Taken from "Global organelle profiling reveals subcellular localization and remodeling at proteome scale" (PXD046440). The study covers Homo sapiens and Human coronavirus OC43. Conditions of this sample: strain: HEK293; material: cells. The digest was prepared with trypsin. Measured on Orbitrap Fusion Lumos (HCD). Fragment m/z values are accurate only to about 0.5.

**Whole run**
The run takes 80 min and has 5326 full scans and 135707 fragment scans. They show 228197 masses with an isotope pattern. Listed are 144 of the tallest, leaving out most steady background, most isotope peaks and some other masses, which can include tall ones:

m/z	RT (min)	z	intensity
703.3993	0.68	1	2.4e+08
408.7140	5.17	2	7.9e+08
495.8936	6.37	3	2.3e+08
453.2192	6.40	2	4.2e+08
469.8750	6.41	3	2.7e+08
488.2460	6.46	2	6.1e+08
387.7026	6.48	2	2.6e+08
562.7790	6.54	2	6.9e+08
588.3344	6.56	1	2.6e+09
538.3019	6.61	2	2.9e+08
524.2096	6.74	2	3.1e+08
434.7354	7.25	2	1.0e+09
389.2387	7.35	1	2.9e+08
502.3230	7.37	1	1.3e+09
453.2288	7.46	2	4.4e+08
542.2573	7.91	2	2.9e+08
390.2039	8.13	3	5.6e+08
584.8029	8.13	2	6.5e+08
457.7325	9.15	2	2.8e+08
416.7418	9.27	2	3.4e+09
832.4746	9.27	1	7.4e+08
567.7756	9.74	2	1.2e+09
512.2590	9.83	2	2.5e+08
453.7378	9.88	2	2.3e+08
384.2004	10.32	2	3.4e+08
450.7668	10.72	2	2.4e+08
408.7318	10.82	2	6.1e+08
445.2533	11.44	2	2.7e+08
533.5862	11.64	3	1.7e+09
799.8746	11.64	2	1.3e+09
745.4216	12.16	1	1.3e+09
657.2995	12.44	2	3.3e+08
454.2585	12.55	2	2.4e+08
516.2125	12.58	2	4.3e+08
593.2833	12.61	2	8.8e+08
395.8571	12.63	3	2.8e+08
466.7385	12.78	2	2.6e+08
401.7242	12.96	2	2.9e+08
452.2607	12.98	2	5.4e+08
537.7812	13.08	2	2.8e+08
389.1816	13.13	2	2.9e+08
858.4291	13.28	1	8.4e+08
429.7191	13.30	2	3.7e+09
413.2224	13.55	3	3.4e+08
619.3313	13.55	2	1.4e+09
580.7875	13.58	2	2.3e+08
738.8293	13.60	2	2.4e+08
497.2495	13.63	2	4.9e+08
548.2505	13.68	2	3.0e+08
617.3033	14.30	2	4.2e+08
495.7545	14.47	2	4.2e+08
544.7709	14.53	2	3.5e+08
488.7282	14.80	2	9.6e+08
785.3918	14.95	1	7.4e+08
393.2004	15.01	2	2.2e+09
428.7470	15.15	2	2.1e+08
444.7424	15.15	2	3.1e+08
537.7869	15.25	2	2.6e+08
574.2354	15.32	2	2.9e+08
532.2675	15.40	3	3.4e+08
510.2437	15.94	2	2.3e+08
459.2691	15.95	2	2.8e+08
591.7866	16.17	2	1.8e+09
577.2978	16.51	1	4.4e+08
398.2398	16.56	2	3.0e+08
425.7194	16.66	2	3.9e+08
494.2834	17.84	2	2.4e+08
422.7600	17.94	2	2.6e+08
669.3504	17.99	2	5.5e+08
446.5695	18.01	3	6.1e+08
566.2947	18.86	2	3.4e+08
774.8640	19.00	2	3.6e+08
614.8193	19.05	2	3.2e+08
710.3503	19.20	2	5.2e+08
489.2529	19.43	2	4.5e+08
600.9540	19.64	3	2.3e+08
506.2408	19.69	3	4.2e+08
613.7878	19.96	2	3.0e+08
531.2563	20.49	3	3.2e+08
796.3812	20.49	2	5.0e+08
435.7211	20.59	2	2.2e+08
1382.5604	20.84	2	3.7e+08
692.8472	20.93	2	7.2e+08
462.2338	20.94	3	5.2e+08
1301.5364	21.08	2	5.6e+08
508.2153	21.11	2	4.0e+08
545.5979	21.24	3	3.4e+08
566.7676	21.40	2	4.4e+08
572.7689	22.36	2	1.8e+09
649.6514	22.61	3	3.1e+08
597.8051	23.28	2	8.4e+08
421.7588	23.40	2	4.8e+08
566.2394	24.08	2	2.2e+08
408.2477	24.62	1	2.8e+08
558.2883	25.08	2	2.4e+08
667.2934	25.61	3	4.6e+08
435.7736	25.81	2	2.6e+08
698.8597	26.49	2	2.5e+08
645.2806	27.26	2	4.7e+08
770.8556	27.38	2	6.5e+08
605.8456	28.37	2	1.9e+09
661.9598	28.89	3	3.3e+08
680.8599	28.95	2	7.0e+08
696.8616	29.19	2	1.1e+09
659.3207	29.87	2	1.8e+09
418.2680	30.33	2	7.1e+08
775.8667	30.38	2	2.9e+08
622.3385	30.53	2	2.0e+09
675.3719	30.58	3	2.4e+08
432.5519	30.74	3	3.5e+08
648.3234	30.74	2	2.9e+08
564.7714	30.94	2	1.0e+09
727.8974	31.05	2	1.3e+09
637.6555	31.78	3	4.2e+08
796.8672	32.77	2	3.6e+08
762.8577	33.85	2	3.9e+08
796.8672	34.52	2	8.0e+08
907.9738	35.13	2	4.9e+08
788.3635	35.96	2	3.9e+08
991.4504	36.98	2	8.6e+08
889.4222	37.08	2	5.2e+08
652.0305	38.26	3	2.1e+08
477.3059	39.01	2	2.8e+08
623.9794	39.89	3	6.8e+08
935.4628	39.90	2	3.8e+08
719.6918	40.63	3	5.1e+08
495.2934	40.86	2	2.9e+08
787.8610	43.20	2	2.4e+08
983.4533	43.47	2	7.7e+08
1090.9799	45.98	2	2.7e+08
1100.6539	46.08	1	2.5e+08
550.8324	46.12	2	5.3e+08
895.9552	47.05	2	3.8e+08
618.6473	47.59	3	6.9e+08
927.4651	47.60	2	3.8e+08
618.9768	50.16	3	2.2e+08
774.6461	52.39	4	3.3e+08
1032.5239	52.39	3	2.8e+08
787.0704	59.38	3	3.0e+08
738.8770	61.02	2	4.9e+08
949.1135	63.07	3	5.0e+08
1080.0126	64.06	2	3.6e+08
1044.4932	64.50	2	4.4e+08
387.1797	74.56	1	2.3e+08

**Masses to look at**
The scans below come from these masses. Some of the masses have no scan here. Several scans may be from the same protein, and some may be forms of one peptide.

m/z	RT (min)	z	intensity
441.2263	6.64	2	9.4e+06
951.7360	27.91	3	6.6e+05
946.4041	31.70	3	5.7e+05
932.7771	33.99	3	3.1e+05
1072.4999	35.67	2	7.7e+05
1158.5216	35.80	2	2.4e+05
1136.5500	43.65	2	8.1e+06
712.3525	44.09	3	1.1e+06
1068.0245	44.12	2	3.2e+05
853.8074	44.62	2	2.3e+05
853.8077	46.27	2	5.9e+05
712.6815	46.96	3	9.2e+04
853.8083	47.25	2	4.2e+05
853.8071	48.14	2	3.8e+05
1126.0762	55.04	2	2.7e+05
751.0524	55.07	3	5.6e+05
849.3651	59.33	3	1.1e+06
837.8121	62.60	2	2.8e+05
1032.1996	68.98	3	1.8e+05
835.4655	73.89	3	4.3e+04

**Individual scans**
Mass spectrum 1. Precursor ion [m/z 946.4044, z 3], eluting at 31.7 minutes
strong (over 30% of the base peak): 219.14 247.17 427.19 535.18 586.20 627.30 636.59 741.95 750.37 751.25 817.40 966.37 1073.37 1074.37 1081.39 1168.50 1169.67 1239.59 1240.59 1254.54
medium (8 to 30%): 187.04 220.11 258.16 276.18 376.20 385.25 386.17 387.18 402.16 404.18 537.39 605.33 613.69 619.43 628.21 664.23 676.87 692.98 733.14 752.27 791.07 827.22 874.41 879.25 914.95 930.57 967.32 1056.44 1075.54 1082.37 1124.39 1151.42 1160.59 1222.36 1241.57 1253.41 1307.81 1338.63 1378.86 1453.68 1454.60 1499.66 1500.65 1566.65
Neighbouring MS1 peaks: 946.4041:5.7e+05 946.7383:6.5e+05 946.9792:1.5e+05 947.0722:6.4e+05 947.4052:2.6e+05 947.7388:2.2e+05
Ions assigned: y10 = 1168.50; y11 = 1239.59; y6 = 751.25; y10 isotope = 1169.67; b13++ = 750.37; b9 = 1073.37; a2 = 219.14; y11 isotope = 1240.59; y8 = 966.37; b11++ = 636.59; b9 isotope = 1074.37; y9 = 1081.39; b10++ = 586.20; b2 = 247.17; y4 = 535.18; y8 isotope = 967.32; y13 isotope = 1454.60; b9++ = 537.39; y13 = 1453.68; b13 = 1499.66; b11-H2O = 1253.41; b13 isotope = 1500.65; y7 or b16++ = 879.25; y9 isotope = 1082.37; y3-NH3 = 387.18; y5 = 664.23; y12 = 1338.63; y6 isotope = 752.27; y2 = 276.18; y3 = 404.18; b9-NH3 = 1056.44; y11-NH3 or y22-H2O++ = 1222.36; b3 or y6++ = 376.20; y14 = 1566.65; y2-H2O = 258.16; y10-NH3 = 1151.42; b12++ = 692.98
Top hit: FVENGC[+57.0215]HDNPTLDVASDSQSEMQEK (99%)
Source protein: Podocalyxin-like protein 2 (PODXL2, Q9NZ53)

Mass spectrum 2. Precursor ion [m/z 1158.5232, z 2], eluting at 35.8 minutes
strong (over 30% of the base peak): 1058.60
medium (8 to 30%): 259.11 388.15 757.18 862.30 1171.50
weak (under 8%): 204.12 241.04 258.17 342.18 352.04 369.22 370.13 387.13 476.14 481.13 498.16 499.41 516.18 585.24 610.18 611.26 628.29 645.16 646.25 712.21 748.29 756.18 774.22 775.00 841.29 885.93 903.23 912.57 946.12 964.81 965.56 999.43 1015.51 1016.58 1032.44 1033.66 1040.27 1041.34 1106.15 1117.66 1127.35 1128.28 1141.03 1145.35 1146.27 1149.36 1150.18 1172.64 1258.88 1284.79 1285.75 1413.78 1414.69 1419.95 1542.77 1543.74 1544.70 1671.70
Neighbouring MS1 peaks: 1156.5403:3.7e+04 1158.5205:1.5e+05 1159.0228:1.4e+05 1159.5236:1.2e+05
Ions assigned: y10 = 1058.60; y11 = 1171.50; y8 = 862.30; b6-NH3 = 757.18; b5-NH3 = 628.29; b2-NH3 = 241.04; b3-NH3 = 370.13; b9-H2O = 1127.35; b8 = 1032.44; y11 isotope = 1172.64; y17++ = 965.56; y12 = 1284.79; y13 = 1413.78; b7 = 903.23; b3 = 387.13; b8-NH3 = 1015.51; y12 isotope = 1285.75; b5 = 645.16; b2 = 258.17; y14 = 1542.77; b3-H2O = 369.22; b9 = 1145.35; b6 = 774.22; y15 = 1671.70; b9 isotope = 1146.27; b4 = 516.18; y7 = 748.29; b6-H2O = 756.18; y13 isotope = 1414.69; y4 = 476.14; y14 isotope = 1543.74; b9-H2O isotope = 1128.28; b4-H2O = 498.16
Top hit: QEEEEEEELLPVNGSQEEAK (99%)
Source protein: Podocalyxin-like protein 2 (PODXL2, Q9NZ53)

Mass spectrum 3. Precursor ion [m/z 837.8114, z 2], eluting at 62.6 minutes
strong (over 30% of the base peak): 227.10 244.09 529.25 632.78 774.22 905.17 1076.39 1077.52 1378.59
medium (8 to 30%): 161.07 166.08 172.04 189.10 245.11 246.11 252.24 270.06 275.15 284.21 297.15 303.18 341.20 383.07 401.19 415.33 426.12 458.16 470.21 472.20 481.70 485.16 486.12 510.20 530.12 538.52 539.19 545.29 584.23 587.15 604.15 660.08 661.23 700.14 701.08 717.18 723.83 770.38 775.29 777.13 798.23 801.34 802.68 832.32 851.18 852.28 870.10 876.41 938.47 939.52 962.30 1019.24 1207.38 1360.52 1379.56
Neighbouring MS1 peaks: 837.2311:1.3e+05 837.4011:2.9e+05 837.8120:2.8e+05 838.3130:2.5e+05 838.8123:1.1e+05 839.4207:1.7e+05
Ions assigned: b13 = 1076.39; b6 = 529.25; b17 = 1378.59; b10 = 905.17; b13 isotope = 1077.52; b9 = 774.22; b7 = 660.08; y1 = 166.08; y2 = 297.15; b3 = 270.06; b8 = 717.18; b17 isotope = 1379.56; b4-H2O = 383.07; b17-H2O = 1360.52; b14 = 1207.38; b7 isotope = 661.23; b6 isotope = 530.12; b12 = 1019.24; b9 isotope = 775.29; b5 = 458.16; b11 = 962.30; y9 = 770.38; b4 = 401.19
Top hit: DPGMGAMGGMGGGMGGGMF (99%)
Source protein: 60 kDa heat shock protein, mitochondrial (HSPD1, P10809)

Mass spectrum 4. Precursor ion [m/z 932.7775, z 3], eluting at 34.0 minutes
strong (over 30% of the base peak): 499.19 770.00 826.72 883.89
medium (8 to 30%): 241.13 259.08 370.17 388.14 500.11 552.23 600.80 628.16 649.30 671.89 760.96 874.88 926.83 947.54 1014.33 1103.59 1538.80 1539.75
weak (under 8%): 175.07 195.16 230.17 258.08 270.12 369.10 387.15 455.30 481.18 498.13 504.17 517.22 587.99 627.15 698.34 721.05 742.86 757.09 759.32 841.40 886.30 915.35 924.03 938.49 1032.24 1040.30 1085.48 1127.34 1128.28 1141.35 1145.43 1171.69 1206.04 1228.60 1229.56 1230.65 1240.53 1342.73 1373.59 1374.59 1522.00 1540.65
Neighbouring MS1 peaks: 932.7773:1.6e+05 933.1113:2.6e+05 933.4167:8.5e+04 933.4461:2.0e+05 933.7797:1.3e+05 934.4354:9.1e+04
Relative to scan 2, the neutral mass is about 480.28 Da heavier. Recurring here: scan 2's b2, b3, b8 and b9. Shifted by that mass: scan 2's y7 to 1228.60 (y11 here), y8 to 1342.73 (y12 here), y10 to 1538.80 (y14 here).
Ions assigned: y14++ = 770.00; y15++ = 826.72; y4 = 499.19; y14 = 1538.80; y14 isotope = 1539.75; precursor-H2O+++ = 926.83; y17++ = 947.54; y12++ = 671.89; b5-NH3 = 628.16; b2-NH3 = 241.13; b3-NH3 = 370.17; y4 isotope = 500.11; y14-H2O++ or y20+++ = 760.96; b8-H2O = 1014.33; b4-H2O = 498.13; b3 = 387.15; b10-H2O = 1240.53; y6 = 698.34; b8 = 1032.24; b7-NH3 = 886.30; y12 = 1342.73; b3-H2O = 369.10; y1 = 175.07; b2 = 258.08; a2 = 230.17; b9 = 1145.43; y11 = 1228.60; y10 = 1171.69; b19++ = 1085.48
Top hit: QEEEEEEELLPVNGSQEEAKPQVR (99%)
Source protein: Podocalyxin-like protein 2 (PODXL2, Q9NZ53)

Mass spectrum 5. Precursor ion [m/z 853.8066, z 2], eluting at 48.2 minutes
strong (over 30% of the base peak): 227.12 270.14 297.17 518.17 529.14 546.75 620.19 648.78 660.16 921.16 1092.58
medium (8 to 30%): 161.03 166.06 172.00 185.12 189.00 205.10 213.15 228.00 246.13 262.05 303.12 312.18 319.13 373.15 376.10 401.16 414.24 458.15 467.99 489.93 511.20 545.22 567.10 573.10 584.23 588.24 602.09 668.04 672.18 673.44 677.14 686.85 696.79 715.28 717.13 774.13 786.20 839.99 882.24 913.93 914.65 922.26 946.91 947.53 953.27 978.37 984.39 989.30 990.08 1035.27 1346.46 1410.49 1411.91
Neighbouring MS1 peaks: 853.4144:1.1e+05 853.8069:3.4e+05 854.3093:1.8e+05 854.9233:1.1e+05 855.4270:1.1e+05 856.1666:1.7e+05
Compared with scan 3, the neutral mass is about 31.99 Da heavier. Recurring here: scan 3's b4, b5, b6, b7, b8, b9, y1 and y2. Shifted by that mass: that scan's b17 to 1410.49.
Ions assigned: b13 = 1092.58; b6 = 529.14; b7 = 660.16; b3 = 270.14; b10 = 921.16; y2 = 297.17; y1 = 166.06; b5 = 458.15; b12 = 1035.27; b4 = 401.16; b9 = 774.13; b8 = 717.13; b17 = 1410.49; a2 = 185.12; b11 = 978.37; y5 = 467.99; a4 = 373.15; b10 isotope = 922.26; y9 = 786.20; b2 = 213.15; b6-H2O = 511.20; y7 = 672.18
Top hit: DPGMGAMGGM[+15.9949]GGGM[+15.9949]GGGMF (98%)
Source protein: 60 kDa heat shock protein, mitochondrial (HSPD1, P10809)

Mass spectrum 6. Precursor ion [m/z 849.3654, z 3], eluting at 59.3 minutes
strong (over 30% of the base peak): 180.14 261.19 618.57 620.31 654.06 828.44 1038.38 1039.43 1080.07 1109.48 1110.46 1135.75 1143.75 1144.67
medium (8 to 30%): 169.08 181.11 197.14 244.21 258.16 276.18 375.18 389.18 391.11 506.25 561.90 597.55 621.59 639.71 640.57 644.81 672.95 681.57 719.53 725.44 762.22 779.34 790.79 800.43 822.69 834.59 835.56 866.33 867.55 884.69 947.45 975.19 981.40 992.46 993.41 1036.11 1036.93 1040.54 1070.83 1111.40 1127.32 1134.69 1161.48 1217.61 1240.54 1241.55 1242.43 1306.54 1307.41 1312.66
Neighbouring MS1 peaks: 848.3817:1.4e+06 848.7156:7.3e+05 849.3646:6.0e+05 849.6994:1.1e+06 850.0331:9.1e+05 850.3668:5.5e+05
Ions assigned: y21++ = 1143.75; b21++ = 1135.75; y9 = 1038.38; y10 = 1109.48; b2 = 261.19; b11++ = 618.57; y9 isotope = 1039.43; b12++ = 654.06; y10 isotope = 1110.46; y5 = 620.31; b13++ or y6 = 719.53; y19++ = 1036.11; y2 = 276.18; y7 = 866.33; b7-NH3 = 762.22; y16++ = 884.69; b12 = 1306.54; b3 = 389.18; y3 = 375.18; y2-H2O = 258.16; y8 = 981.40; y18++ = 992.46; y4 = 506.25; y11 = 1240.54; b12 isotope = 1307.41; b12-H2O++ = 644.81; b7 = 779.34
Top hit: IM[+15.9949]QSSSEVGYDAMAGDFVNMVEK + a sodium ion in place of a proton (+21.982 Da) (site open) (90%)
Source protein: 60 kDa heat shock protein, mitochondrial (HSPD1, P10809)

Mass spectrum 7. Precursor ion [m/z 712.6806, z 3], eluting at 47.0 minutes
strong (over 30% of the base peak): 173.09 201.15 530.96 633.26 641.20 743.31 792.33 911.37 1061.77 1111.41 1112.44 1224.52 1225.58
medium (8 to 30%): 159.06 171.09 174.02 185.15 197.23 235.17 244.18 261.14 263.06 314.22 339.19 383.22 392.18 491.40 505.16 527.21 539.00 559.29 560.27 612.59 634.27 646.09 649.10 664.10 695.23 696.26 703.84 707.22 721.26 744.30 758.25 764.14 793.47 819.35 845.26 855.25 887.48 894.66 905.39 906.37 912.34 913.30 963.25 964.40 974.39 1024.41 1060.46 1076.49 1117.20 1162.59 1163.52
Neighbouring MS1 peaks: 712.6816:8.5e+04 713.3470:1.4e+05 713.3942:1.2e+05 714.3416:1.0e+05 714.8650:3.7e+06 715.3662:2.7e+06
Ions assigned: y11++ = 530.96; b9 = 792.33; y7 = 633.26; b16-H2O++ = 743.31; y8 = 819.35; b10 = 905.39; b2 = 235.17; y11 = 1060.46; y9 = 906.37; y4 = 392.18; b9 isotope = 793.47; y3 = 261.14; b12 = 1076.49; immonium W = 159.06; y7 isotope = 634.27; b12++ = 539.00; y12++ or y6-NH3 = 559.29; b8 = 721.26; y5 = 505.16; b10-H2O = 887.48
Top hit: HPSLN[+0.9840]GGGALNGPGSWGALMGGK (90%)
Source protein: Podocalyxin-like protein 2 (PODXL2, Q9NZ53)

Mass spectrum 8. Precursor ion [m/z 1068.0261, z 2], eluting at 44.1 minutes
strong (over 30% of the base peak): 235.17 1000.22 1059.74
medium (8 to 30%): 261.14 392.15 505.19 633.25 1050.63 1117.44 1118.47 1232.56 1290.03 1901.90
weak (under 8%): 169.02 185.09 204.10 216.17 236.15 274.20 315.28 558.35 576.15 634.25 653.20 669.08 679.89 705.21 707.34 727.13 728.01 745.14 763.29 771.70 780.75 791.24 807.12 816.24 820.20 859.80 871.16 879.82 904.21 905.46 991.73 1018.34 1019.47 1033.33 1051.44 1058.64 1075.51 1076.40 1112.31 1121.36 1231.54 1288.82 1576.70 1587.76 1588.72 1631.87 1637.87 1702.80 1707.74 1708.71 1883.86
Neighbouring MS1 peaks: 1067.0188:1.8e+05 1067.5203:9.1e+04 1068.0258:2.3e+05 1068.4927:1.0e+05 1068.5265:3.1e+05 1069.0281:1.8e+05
Against scan 7, the neutral mass is about 0.98 Da lighter. The peaks in common include scan 7's b2, y3, y4, y5 and y7.
Ions assigned: b2 = 235.17; y7 = 633.25; y4 = 392.15; y3 = 261.14; y12 = 1117.44; y5 = 505.19; y7 isotope = 634.25; y13 = 1231.54; y21-NH3 = 1883.86; y6 = 576.15; y2 = 204.10; a9 = 763.29; b9 = 791.24; b12 = 1075.51; b11 = 1018.34
Top hit: HPSLNGGGALNGPGSWGALMGGK (99%)
Source protein: Podocalyxin-like protein 2 (PODXL2, Q9NZ53)

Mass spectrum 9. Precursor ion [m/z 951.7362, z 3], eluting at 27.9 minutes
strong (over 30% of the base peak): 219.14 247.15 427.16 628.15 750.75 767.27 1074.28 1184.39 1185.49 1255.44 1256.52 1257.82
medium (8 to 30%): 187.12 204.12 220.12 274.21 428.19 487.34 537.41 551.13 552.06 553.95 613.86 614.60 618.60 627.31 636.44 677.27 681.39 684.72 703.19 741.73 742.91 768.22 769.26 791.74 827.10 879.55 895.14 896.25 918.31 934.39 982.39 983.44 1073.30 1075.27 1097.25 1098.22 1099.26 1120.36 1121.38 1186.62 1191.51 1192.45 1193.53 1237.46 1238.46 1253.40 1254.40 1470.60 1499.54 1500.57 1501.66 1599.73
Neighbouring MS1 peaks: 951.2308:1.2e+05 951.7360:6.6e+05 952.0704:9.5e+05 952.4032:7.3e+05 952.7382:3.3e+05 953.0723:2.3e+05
Against scan 1, the neutral mass is about 16.00 Da heavier. Recurring here: scan 1's b2, b9, b9++, b11++, b13 and b13++. Shifted by that mass: that scan's y4 to 551.13, y6 to 767.27, y8 to 982.39, y9 to 1097.25, y10 to 1184.39.
Ions assigned: b13++ = 750.75; y11 = 1255.44; a2 = 219.14; y11++ = 628.15; y19++ = 1074.28; y10 = 1184.39; y6 = 767.27; b2 = 247.15; b9 = 1073.30; b11-NH3 = 1254.40; y8 = 982.39; b13-NH3++ or b13-H2O++ = 741.73; b11++ = 636.44; y6 isotope = 768.22; y4 = 551.13; y11-NH3 = 1238.46; y9 = 1097.25; b9++ = 537.41; y11-H2O = 1237.46; b13 = 1499.54; b11-H2O = 1253.40; b5++ = 274.21; y14++ = 791.74
Top hit: FVENGC[+57.0215]HDNPTLDVASDSQSEM[+15.9949]QEK (99%)
Source protein: Podocalyxin-like protein 2 (PODXL2, Q9NZ53)

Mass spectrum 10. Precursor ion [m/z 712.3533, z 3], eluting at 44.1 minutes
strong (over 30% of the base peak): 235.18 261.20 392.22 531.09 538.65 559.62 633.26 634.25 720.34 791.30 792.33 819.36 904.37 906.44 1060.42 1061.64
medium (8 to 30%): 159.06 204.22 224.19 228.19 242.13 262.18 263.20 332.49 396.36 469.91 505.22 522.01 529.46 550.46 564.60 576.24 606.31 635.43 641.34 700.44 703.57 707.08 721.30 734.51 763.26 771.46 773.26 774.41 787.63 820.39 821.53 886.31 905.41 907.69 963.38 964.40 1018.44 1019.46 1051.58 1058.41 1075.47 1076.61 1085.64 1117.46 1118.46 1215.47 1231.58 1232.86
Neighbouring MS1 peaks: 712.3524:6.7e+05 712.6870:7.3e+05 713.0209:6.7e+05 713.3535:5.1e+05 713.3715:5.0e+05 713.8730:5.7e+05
The same neutral mass as scan 8, at another charge and at about the same time. Shared peaks include scan 8's y2, y3, y4, y5, y6, y7, y12 and y13.
Ions assigned: y11++ = 531.09; b9 = 791.30; y7 = 633.26; y8 = 819.36; y11 = 1060.42; b10 = 904.37; y3 = 261.20; b9 isotope = 792.33; b8 = 720.34; b2 = 235.18; b12++ = 538.65; y4 = 392.22; y9 = 906.44; y12++ = 559.62; y7 isotope = 634.25; y8 isotope = 820.39; y10 = 963.38; b10 isotope = 905.41; immonium W = 159.06; y12 = 1117.46; b12 = 1075.47; b11 = 1018.44; y5 = 505.22; y20++ = 907.69; b9-H2O = 773.26; b9++ = 396.36; y10 isotope = 964.40; b8 isotope = 721.30; y13 = 1231.58; b11 isotope = 1019.46; y6 = 576.24; y2 = 204.22; b17-H2O++ = 771.46; b6 or b14-H2O++ = 606.31; b10-H2O = 886.31
Top hit: HPSLNGGGALNGPGSWGALMGGK (99%)
Source protein: Podocalyxin-like protein 2 (PODXL2, Q9NZ53)

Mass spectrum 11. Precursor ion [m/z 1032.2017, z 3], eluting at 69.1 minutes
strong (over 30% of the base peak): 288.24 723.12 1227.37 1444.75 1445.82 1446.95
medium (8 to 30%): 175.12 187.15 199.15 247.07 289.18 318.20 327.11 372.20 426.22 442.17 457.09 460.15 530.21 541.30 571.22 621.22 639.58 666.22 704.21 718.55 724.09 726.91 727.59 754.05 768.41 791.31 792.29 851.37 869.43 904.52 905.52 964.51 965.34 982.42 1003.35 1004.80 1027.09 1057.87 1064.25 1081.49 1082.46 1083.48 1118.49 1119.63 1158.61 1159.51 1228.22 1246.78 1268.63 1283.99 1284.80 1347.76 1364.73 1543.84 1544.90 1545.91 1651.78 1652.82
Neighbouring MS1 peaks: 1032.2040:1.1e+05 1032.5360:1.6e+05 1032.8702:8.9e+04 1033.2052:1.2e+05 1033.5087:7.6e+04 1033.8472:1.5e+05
Ions assigned: y13 = 1444.75; y2 = 288.24; y13++ = 723.12; y8 = 904.52; b9 = 1081.49; b8 = 982.42; b9 isotope = 1082.46; b9++ = 541.30; y7 = 791.31; y12 = 1347.76; y4-H2O = 442.17; b6 = 768.41; y10 = 1118.49; y9 = 1003.35; b13++ = 726.91; y14 = 1543.84; b5 = 621.22; y4 = 460.15; y8 isotope = 905.52; y1 = 175.12; b7-H2O = 851.37; b8-H2O = 964.51; y6 = 704.21; y11 = 1246.78; b7 = 869.43
Top hit: EQHLLM[+15.9949]TLVGEQGVVPTQDVLSMLGDIR (99%)
Source protein: Podocalyxin-like protein 2 (PODXL2, Q9NZ53)

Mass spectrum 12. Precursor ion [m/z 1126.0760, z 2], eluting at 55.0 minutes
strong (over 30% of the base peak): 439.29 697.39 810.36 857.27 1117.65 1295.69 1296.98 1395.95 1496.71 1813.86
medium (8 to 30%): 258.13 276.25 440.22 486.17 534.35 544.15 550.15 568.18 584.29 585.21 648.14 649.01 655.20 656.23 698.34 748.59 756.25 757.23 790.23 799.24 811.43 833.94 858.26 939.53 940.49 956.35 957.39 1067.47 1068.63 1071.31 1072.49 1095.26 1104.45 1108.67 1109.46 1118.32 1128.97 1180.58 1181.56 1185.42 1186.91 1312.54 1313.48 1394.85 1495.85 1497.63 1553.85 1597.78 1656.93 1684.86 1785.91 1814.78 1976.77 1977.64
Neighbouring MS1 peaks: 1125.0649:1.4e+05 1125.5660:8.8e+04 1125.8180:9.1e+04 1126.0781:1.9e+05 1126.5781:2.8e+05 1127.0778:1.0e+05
Ions assigned: b10 = 1295.69; y3 = 439.29; y7 = 857.27; b5 = 697.39; b6 = 810.36; y2-H2O = 258.13; y2 = 276.25; y5 = 655.20; b7 = 939.53; y8 = 956.35; b11 = 1394.85; b12++ = 748.59; y7 isotope = 858.26; y6 = 756.25; b7 isotope = 940.49; y4 = 568.18; b8 = 1067.47; b4 = 584.29; y5 isotope = 656.23; b9 = 1180.58; y9 = 1071.31; y6 isotope = 757.23; y4-H2O = 550.15; b12 = 1495.85; y11 = 1312.54
Top hit: [+57.0215]-RIQEIIEQLDVTTSEYEK (40%) or RIQE[+57.0215]IIEQLDVTTSEYEK (10%)
Source protein: 60 kDa heat shock protein, mitochondrial (HSPD1, P10809), if the peptide is right

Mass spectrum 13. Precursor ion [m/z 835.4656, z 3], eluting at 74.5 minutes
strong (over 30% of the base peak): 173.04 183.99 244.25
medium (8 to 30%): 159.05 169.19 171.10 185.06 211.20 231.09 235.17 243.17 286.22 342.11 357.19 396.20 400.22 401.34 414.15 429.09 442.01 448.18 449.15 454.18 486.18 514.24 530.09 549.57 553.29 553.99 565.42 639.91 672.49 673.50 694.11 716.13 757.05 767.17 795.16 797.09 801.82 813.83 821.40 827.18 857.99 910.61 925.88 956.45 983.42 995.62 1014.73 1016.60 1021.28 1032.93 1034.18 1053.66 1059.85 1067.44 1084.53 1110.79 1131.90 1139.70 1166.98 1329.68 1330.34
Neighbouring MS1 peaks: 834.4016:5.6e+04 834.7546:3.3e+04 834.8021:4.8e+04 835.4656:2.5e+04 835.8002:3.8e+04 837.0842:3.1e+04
Ions assigned: b2 = 173.04; y2 = 244.25; y21++ = 1053.66; b3 = 286.22; y23++ = 1166.98; y3 = 357.19; y10++ = 553.99; b5 = 514.24; y4 = 486.18
Top hit: TALLDAAGVASLLTTAEVVVTEIPK + a sodium ion in place of a proton (+21.982 Da) (site open) (25%)
Source protein: 60 kDa heat shock protein, mitochondrial (HSPD1, P10809), if the peptide is right

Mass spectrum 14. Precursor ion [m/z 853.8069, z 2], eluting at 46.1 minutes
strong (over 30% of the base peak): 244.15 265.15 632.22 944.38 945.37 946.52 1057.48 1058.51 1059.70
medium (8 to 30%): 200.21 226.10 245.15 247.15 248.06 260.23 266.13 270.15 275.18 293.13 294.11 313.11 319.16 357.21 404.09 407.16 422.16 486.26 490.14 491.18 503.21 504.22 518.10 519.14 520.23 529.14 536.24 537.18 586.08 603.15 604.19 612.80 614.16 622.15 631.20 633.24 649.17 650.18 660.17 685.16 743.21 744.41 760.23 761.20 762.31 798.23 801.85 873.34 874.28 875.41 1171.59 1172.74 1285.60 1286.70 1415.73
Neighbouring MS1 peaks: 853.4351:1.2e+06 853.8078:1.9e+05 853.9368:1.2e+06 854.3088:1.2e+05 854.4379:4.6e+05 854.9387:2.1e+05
The same precursor as scan 5, but 2 min earlier. A modification may sit on another residue here, which would move the fragments between the two sites. Shared peaks include scan 5's b3, b6 and b7.
Ions assigned: b13-H2O = 1058.51; b13-H2O isotope = 1059.70; a7 = 632.22; b11-H2O = 944.38; y6 = 631.20; b6 = 529.14; b3 = 270.15; y2 = 313.11; b7 = 660.17
Top hit: DPGMGAMGGMGGGM[+15.9949]GGGM[+15.9949]F (80%) or DPGMGAMGGM[+15.9949]GGGMGGGM[+15.9949]F (5%)
Source protein: 60 kDa heat shock protein, mitochondrial (HSPD1, P10809)

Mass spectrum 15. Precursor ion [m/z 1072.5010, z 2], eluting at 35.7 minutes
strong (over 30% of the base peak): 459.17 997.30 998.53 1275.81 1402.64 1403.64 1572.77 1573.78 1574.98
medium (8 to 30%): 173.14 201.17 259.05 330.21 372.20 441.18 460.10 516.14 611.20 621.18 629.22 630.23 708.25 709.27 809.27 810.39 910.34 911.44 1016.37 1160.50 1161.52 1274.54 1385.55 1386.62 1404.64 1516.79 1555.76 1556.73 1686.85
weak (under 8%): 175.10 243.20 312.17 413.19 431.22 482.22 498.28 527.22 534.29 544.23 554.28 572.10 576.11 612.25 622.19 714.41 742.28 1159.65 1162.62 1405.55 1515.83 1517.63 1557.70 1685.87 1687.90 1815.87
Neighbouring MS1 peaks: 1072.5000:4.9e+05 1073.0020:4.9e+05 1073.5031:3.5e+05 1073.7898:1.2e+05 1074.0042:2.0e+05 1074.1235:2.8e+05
Ions assigned: b4 = 459.17; y9 = 997.30; y12 = 1402.64; y14 = 1572.77; y11 = 1274.54; b3 = 330.21; b6 = 629.22; y10 = 1160.50; a2 = 173.14; b2 = 201.17; y6 = 708.25; y7 = 809.27; y8 = 910.34; b4 isotope = 460.10; y5 = 621.18; b6-H2O = 611.20; y12-NH3 = 1385.55; b4-H2O = 441.18; y14-NH3 = 1555.76; y4-H2O = 516.14; y14-NH3 isotope = 1556.73; b7 = 742.28; a4 = 431.22; a5 = 544.23; y4 = 534.29; y13 = 1515.83; b5-H2O = 554.28; b6-H2O isotope = 612.25; y1 = 175.10; a7 = 714.41; b3-H2O = 312.17; y15 = 1685.87
Top hit: SLEEIGIQNYSTTSSC[+57.0215]QAR (99%)
Source protein: Podocalyxin-like protein 2 (PODXL2, Q9NZ53)

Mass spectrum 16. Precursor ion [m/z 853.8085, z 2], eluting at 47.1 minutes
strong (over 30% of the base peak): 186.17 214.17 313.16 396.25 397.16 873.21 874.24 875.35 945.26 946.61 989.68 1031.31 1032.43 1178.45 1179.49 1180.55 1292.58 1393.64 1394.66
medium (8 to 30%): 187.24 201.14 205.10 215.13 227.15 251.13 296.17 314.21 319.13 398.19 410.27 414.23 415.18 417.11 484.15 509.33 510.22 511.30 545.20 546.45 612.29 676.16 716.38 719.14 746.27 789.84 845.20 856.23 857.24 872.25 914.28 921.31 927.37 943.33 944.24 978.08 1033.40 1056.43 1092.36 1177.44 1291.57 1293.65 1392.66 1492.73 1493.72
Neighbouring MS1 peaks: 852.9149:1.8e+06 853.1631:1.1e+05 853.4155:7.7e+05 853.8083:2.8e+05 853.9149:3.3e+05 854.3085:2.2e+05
Ions assigned: b17 = 1394.66; y2 = 313.16; y12 = 1031.31; b13 = 1092.36; b7 = 676.16; b6 = 545.20; b10 = 921.31; y5 = 484.15; b4 = 417.11
Top hit: DPGM[+15.9949]GAMGGMGGGMGGGM[+15.9949]F (80%) or DPGMGAM[+15.9949]GGMGGGMGGGM[+15.9949]F (5%)
Source protein: 60 kDa heat shock protein, mitochondrial (HSPD1, P10809)

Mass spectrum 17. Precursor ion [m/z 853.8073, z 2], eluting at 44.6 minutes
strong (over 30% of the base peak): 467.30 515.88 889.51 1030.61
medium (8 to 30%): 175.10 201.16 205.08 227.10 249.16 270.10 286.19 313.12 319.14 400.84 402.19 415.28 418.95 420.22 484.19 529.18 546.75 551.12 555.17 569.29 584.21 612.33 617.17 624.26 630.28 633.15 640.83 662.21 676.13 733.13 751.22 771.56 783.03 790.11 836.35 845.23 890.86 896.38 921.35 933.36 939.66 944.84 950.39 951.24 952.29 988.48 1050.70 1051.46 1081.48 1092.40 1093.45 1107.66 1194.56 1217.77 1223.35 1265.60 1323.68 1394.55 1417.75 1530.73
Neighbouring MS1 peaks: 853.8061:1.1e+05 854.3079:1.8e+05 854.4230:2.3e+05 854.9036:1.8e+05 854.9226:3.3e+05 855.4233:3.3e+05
The same precursor as scan 5, but 4 min earlier. A modification may sit on another residue here, which would move the fragments between the two sites. Shared peaks include that scan's b3, b6, b10 and b13.
Ions assigned: b13 = 1092.40; y2 = 313.12; b6 = 529.18; b10 = 921.35; y5 = 484.19; b3 = 270.10; b7 = 676.13; b17 = 1394.55; b14 = 1223.35; b8 = 733.13; b13 isotope = 1093.45; a11 = 950.39
Top hit: DPGMGAM[+15.9949]GGMGGGMGGGM[+15.9949]F (90%)
Source protein: 60 kDa heat shock protein, mitochondrial (HSPD1, P10809)

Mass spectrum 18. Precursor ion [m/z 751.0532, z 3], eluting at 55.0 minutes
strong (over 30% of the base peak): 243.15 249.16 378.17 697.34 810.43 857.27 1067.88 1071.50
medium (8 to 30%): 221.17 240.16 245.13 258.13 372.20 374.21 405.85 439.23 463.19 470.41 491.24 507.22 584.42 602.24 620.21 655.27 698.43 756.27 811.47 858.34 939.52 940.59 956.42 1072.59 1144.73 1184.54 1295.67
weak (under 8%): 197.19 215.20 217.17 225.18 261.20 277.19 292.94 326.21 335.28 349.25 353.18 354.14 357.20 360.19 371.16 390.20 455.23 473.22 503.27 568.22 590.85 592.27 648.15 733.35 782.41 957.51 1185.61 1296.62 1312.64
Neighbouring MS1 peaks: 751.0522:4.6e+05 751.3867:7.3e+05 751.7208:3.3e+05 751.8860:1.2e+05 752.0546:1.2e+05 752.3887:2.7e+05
Ions assigned: b5 = 697.34; b6 = 810.43; y9 = 1071.50; y7 = 857.27; b7 = 939.52; b4 or y10-NH3++ = 584.42; y8 = 956.42; y6 = 756.27; b6 isotope = 811.47; y10 = 1184.54; y9 isotope = 1072.59; b7++ = 470.41; b6++ = 405.85; b10 = 1295.67; b5 isotope = 698.43; y5 = 655.27; y7 isotope = 858.34; y3 = 439.23; b7 isotope = 940.59; y2-H2O = 258.13; b5++ = 349.25; b10 isotope = 1296.62; y10 isotope = 1185.61; y8 isotope = 957.51; b9++ = 590.85; b3 = 455.23; y4 = 568.22; y11 = 1312.64
Top hit: [+57.0215]-RIQEIIEQLDVTTSEYEK (75%)
Source protein: 60 kDa heat shock protein, mitochondrial (HSPD1, P10809), if the peptide is right

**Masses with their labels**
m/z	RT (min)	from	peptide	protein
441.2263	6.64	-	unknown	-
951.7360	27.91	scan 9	FVENGC[+57.0215]HDNPTLDVASDSQSEM[+15.9949]QEK	PODXL2
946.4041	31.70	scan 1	FVENGC[+57.0215]HDNPTLDVASDSQSEMQEK	PODXL2
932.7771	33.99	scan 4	QEEEEEEELLPVNGSQEEAKPQVR	PODXL2
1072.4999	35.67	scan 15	SLEEIGIQNYSTTSSC[+57.0215]QAR	PODXL2
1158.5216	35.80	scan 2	QEEEEEEELLPVNGSQEEAK	PODXL2
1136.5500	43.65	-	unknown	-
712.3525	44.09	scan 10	HPSLNGGGALNGPGSWGALMGGK	PODXL2
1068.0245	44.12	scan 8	HPSLNGGGALNGPGSWGALMGGK	PODXL2
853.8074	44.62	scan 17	DPGMGAM[+15.9949]GGMGGGMGGGM[+15.9949]F	HSPD1
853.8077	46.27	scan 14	DPGMGAMGGMGGGM[+15.9949]GGGM[+15.9949]F (site uncertain)	HSPD1
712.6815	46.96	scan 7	HPSLN[+0.9840]GGGALNGPGSWGALMGGK	PODXL2
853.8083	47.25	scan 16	DPGM[+15.9949]GAMGGMGGGMGGGM[+15.9949]F (site uncertain)	HSPD1
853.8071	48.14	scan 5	DPGMGAMGGM[+15.9949]GGGM[+15.9949]GGGMF	HSPD1
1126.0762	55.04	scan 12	[+57.0215]-RIQEIIEQLDVTTSEYEK (only a guess)	HSPD1, if the peptide is right
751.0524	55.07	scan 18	[+57.0215]-RIQEIIEQLDVTTSEYEK (uncertain)	HSPD1, if the peptide is right
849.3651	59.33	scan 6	IM[+15.9949]QSSSEVGYDAMAGDFVNMVEK + a sodium ion in place of a proton (+21.982 Da) (site open)	HSPD1
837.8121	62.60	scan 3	DPGMGAMGGMGGGMGGGMF	HSPD1
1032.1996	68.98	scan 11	EQHLLM[+15.9949]TLVGEQGVVPTQDVLSMLGDIR	PODXL2
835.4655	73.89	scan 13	TALLDAAGVASLLTTAEVVVTEIPK and a sodium ion in place of a proton (+21.982 Da), position not fixed by the fragments (only a guess)	HSPD1, if the peptide is right

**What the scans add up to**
- Scans 1, 2, 4, 7, 8, 9, 10, 11 and 15: 6 peptides of Podocalyxin-like protein 2 (PODXL2, Q9NZ53). These scans cover residues 181-204, 443-470, 472-490 and 543-590 of its 605 residues.
- Scans 3, 5, 6, 14, 16 and 17: 2 peptides of 60 kDa heat shock protein, mitochondrial (HSPD1, P10809). These scans cover residues 494-516 and 555-573 of its 573 residues. Scans 12, 13 and 18 may belong here too.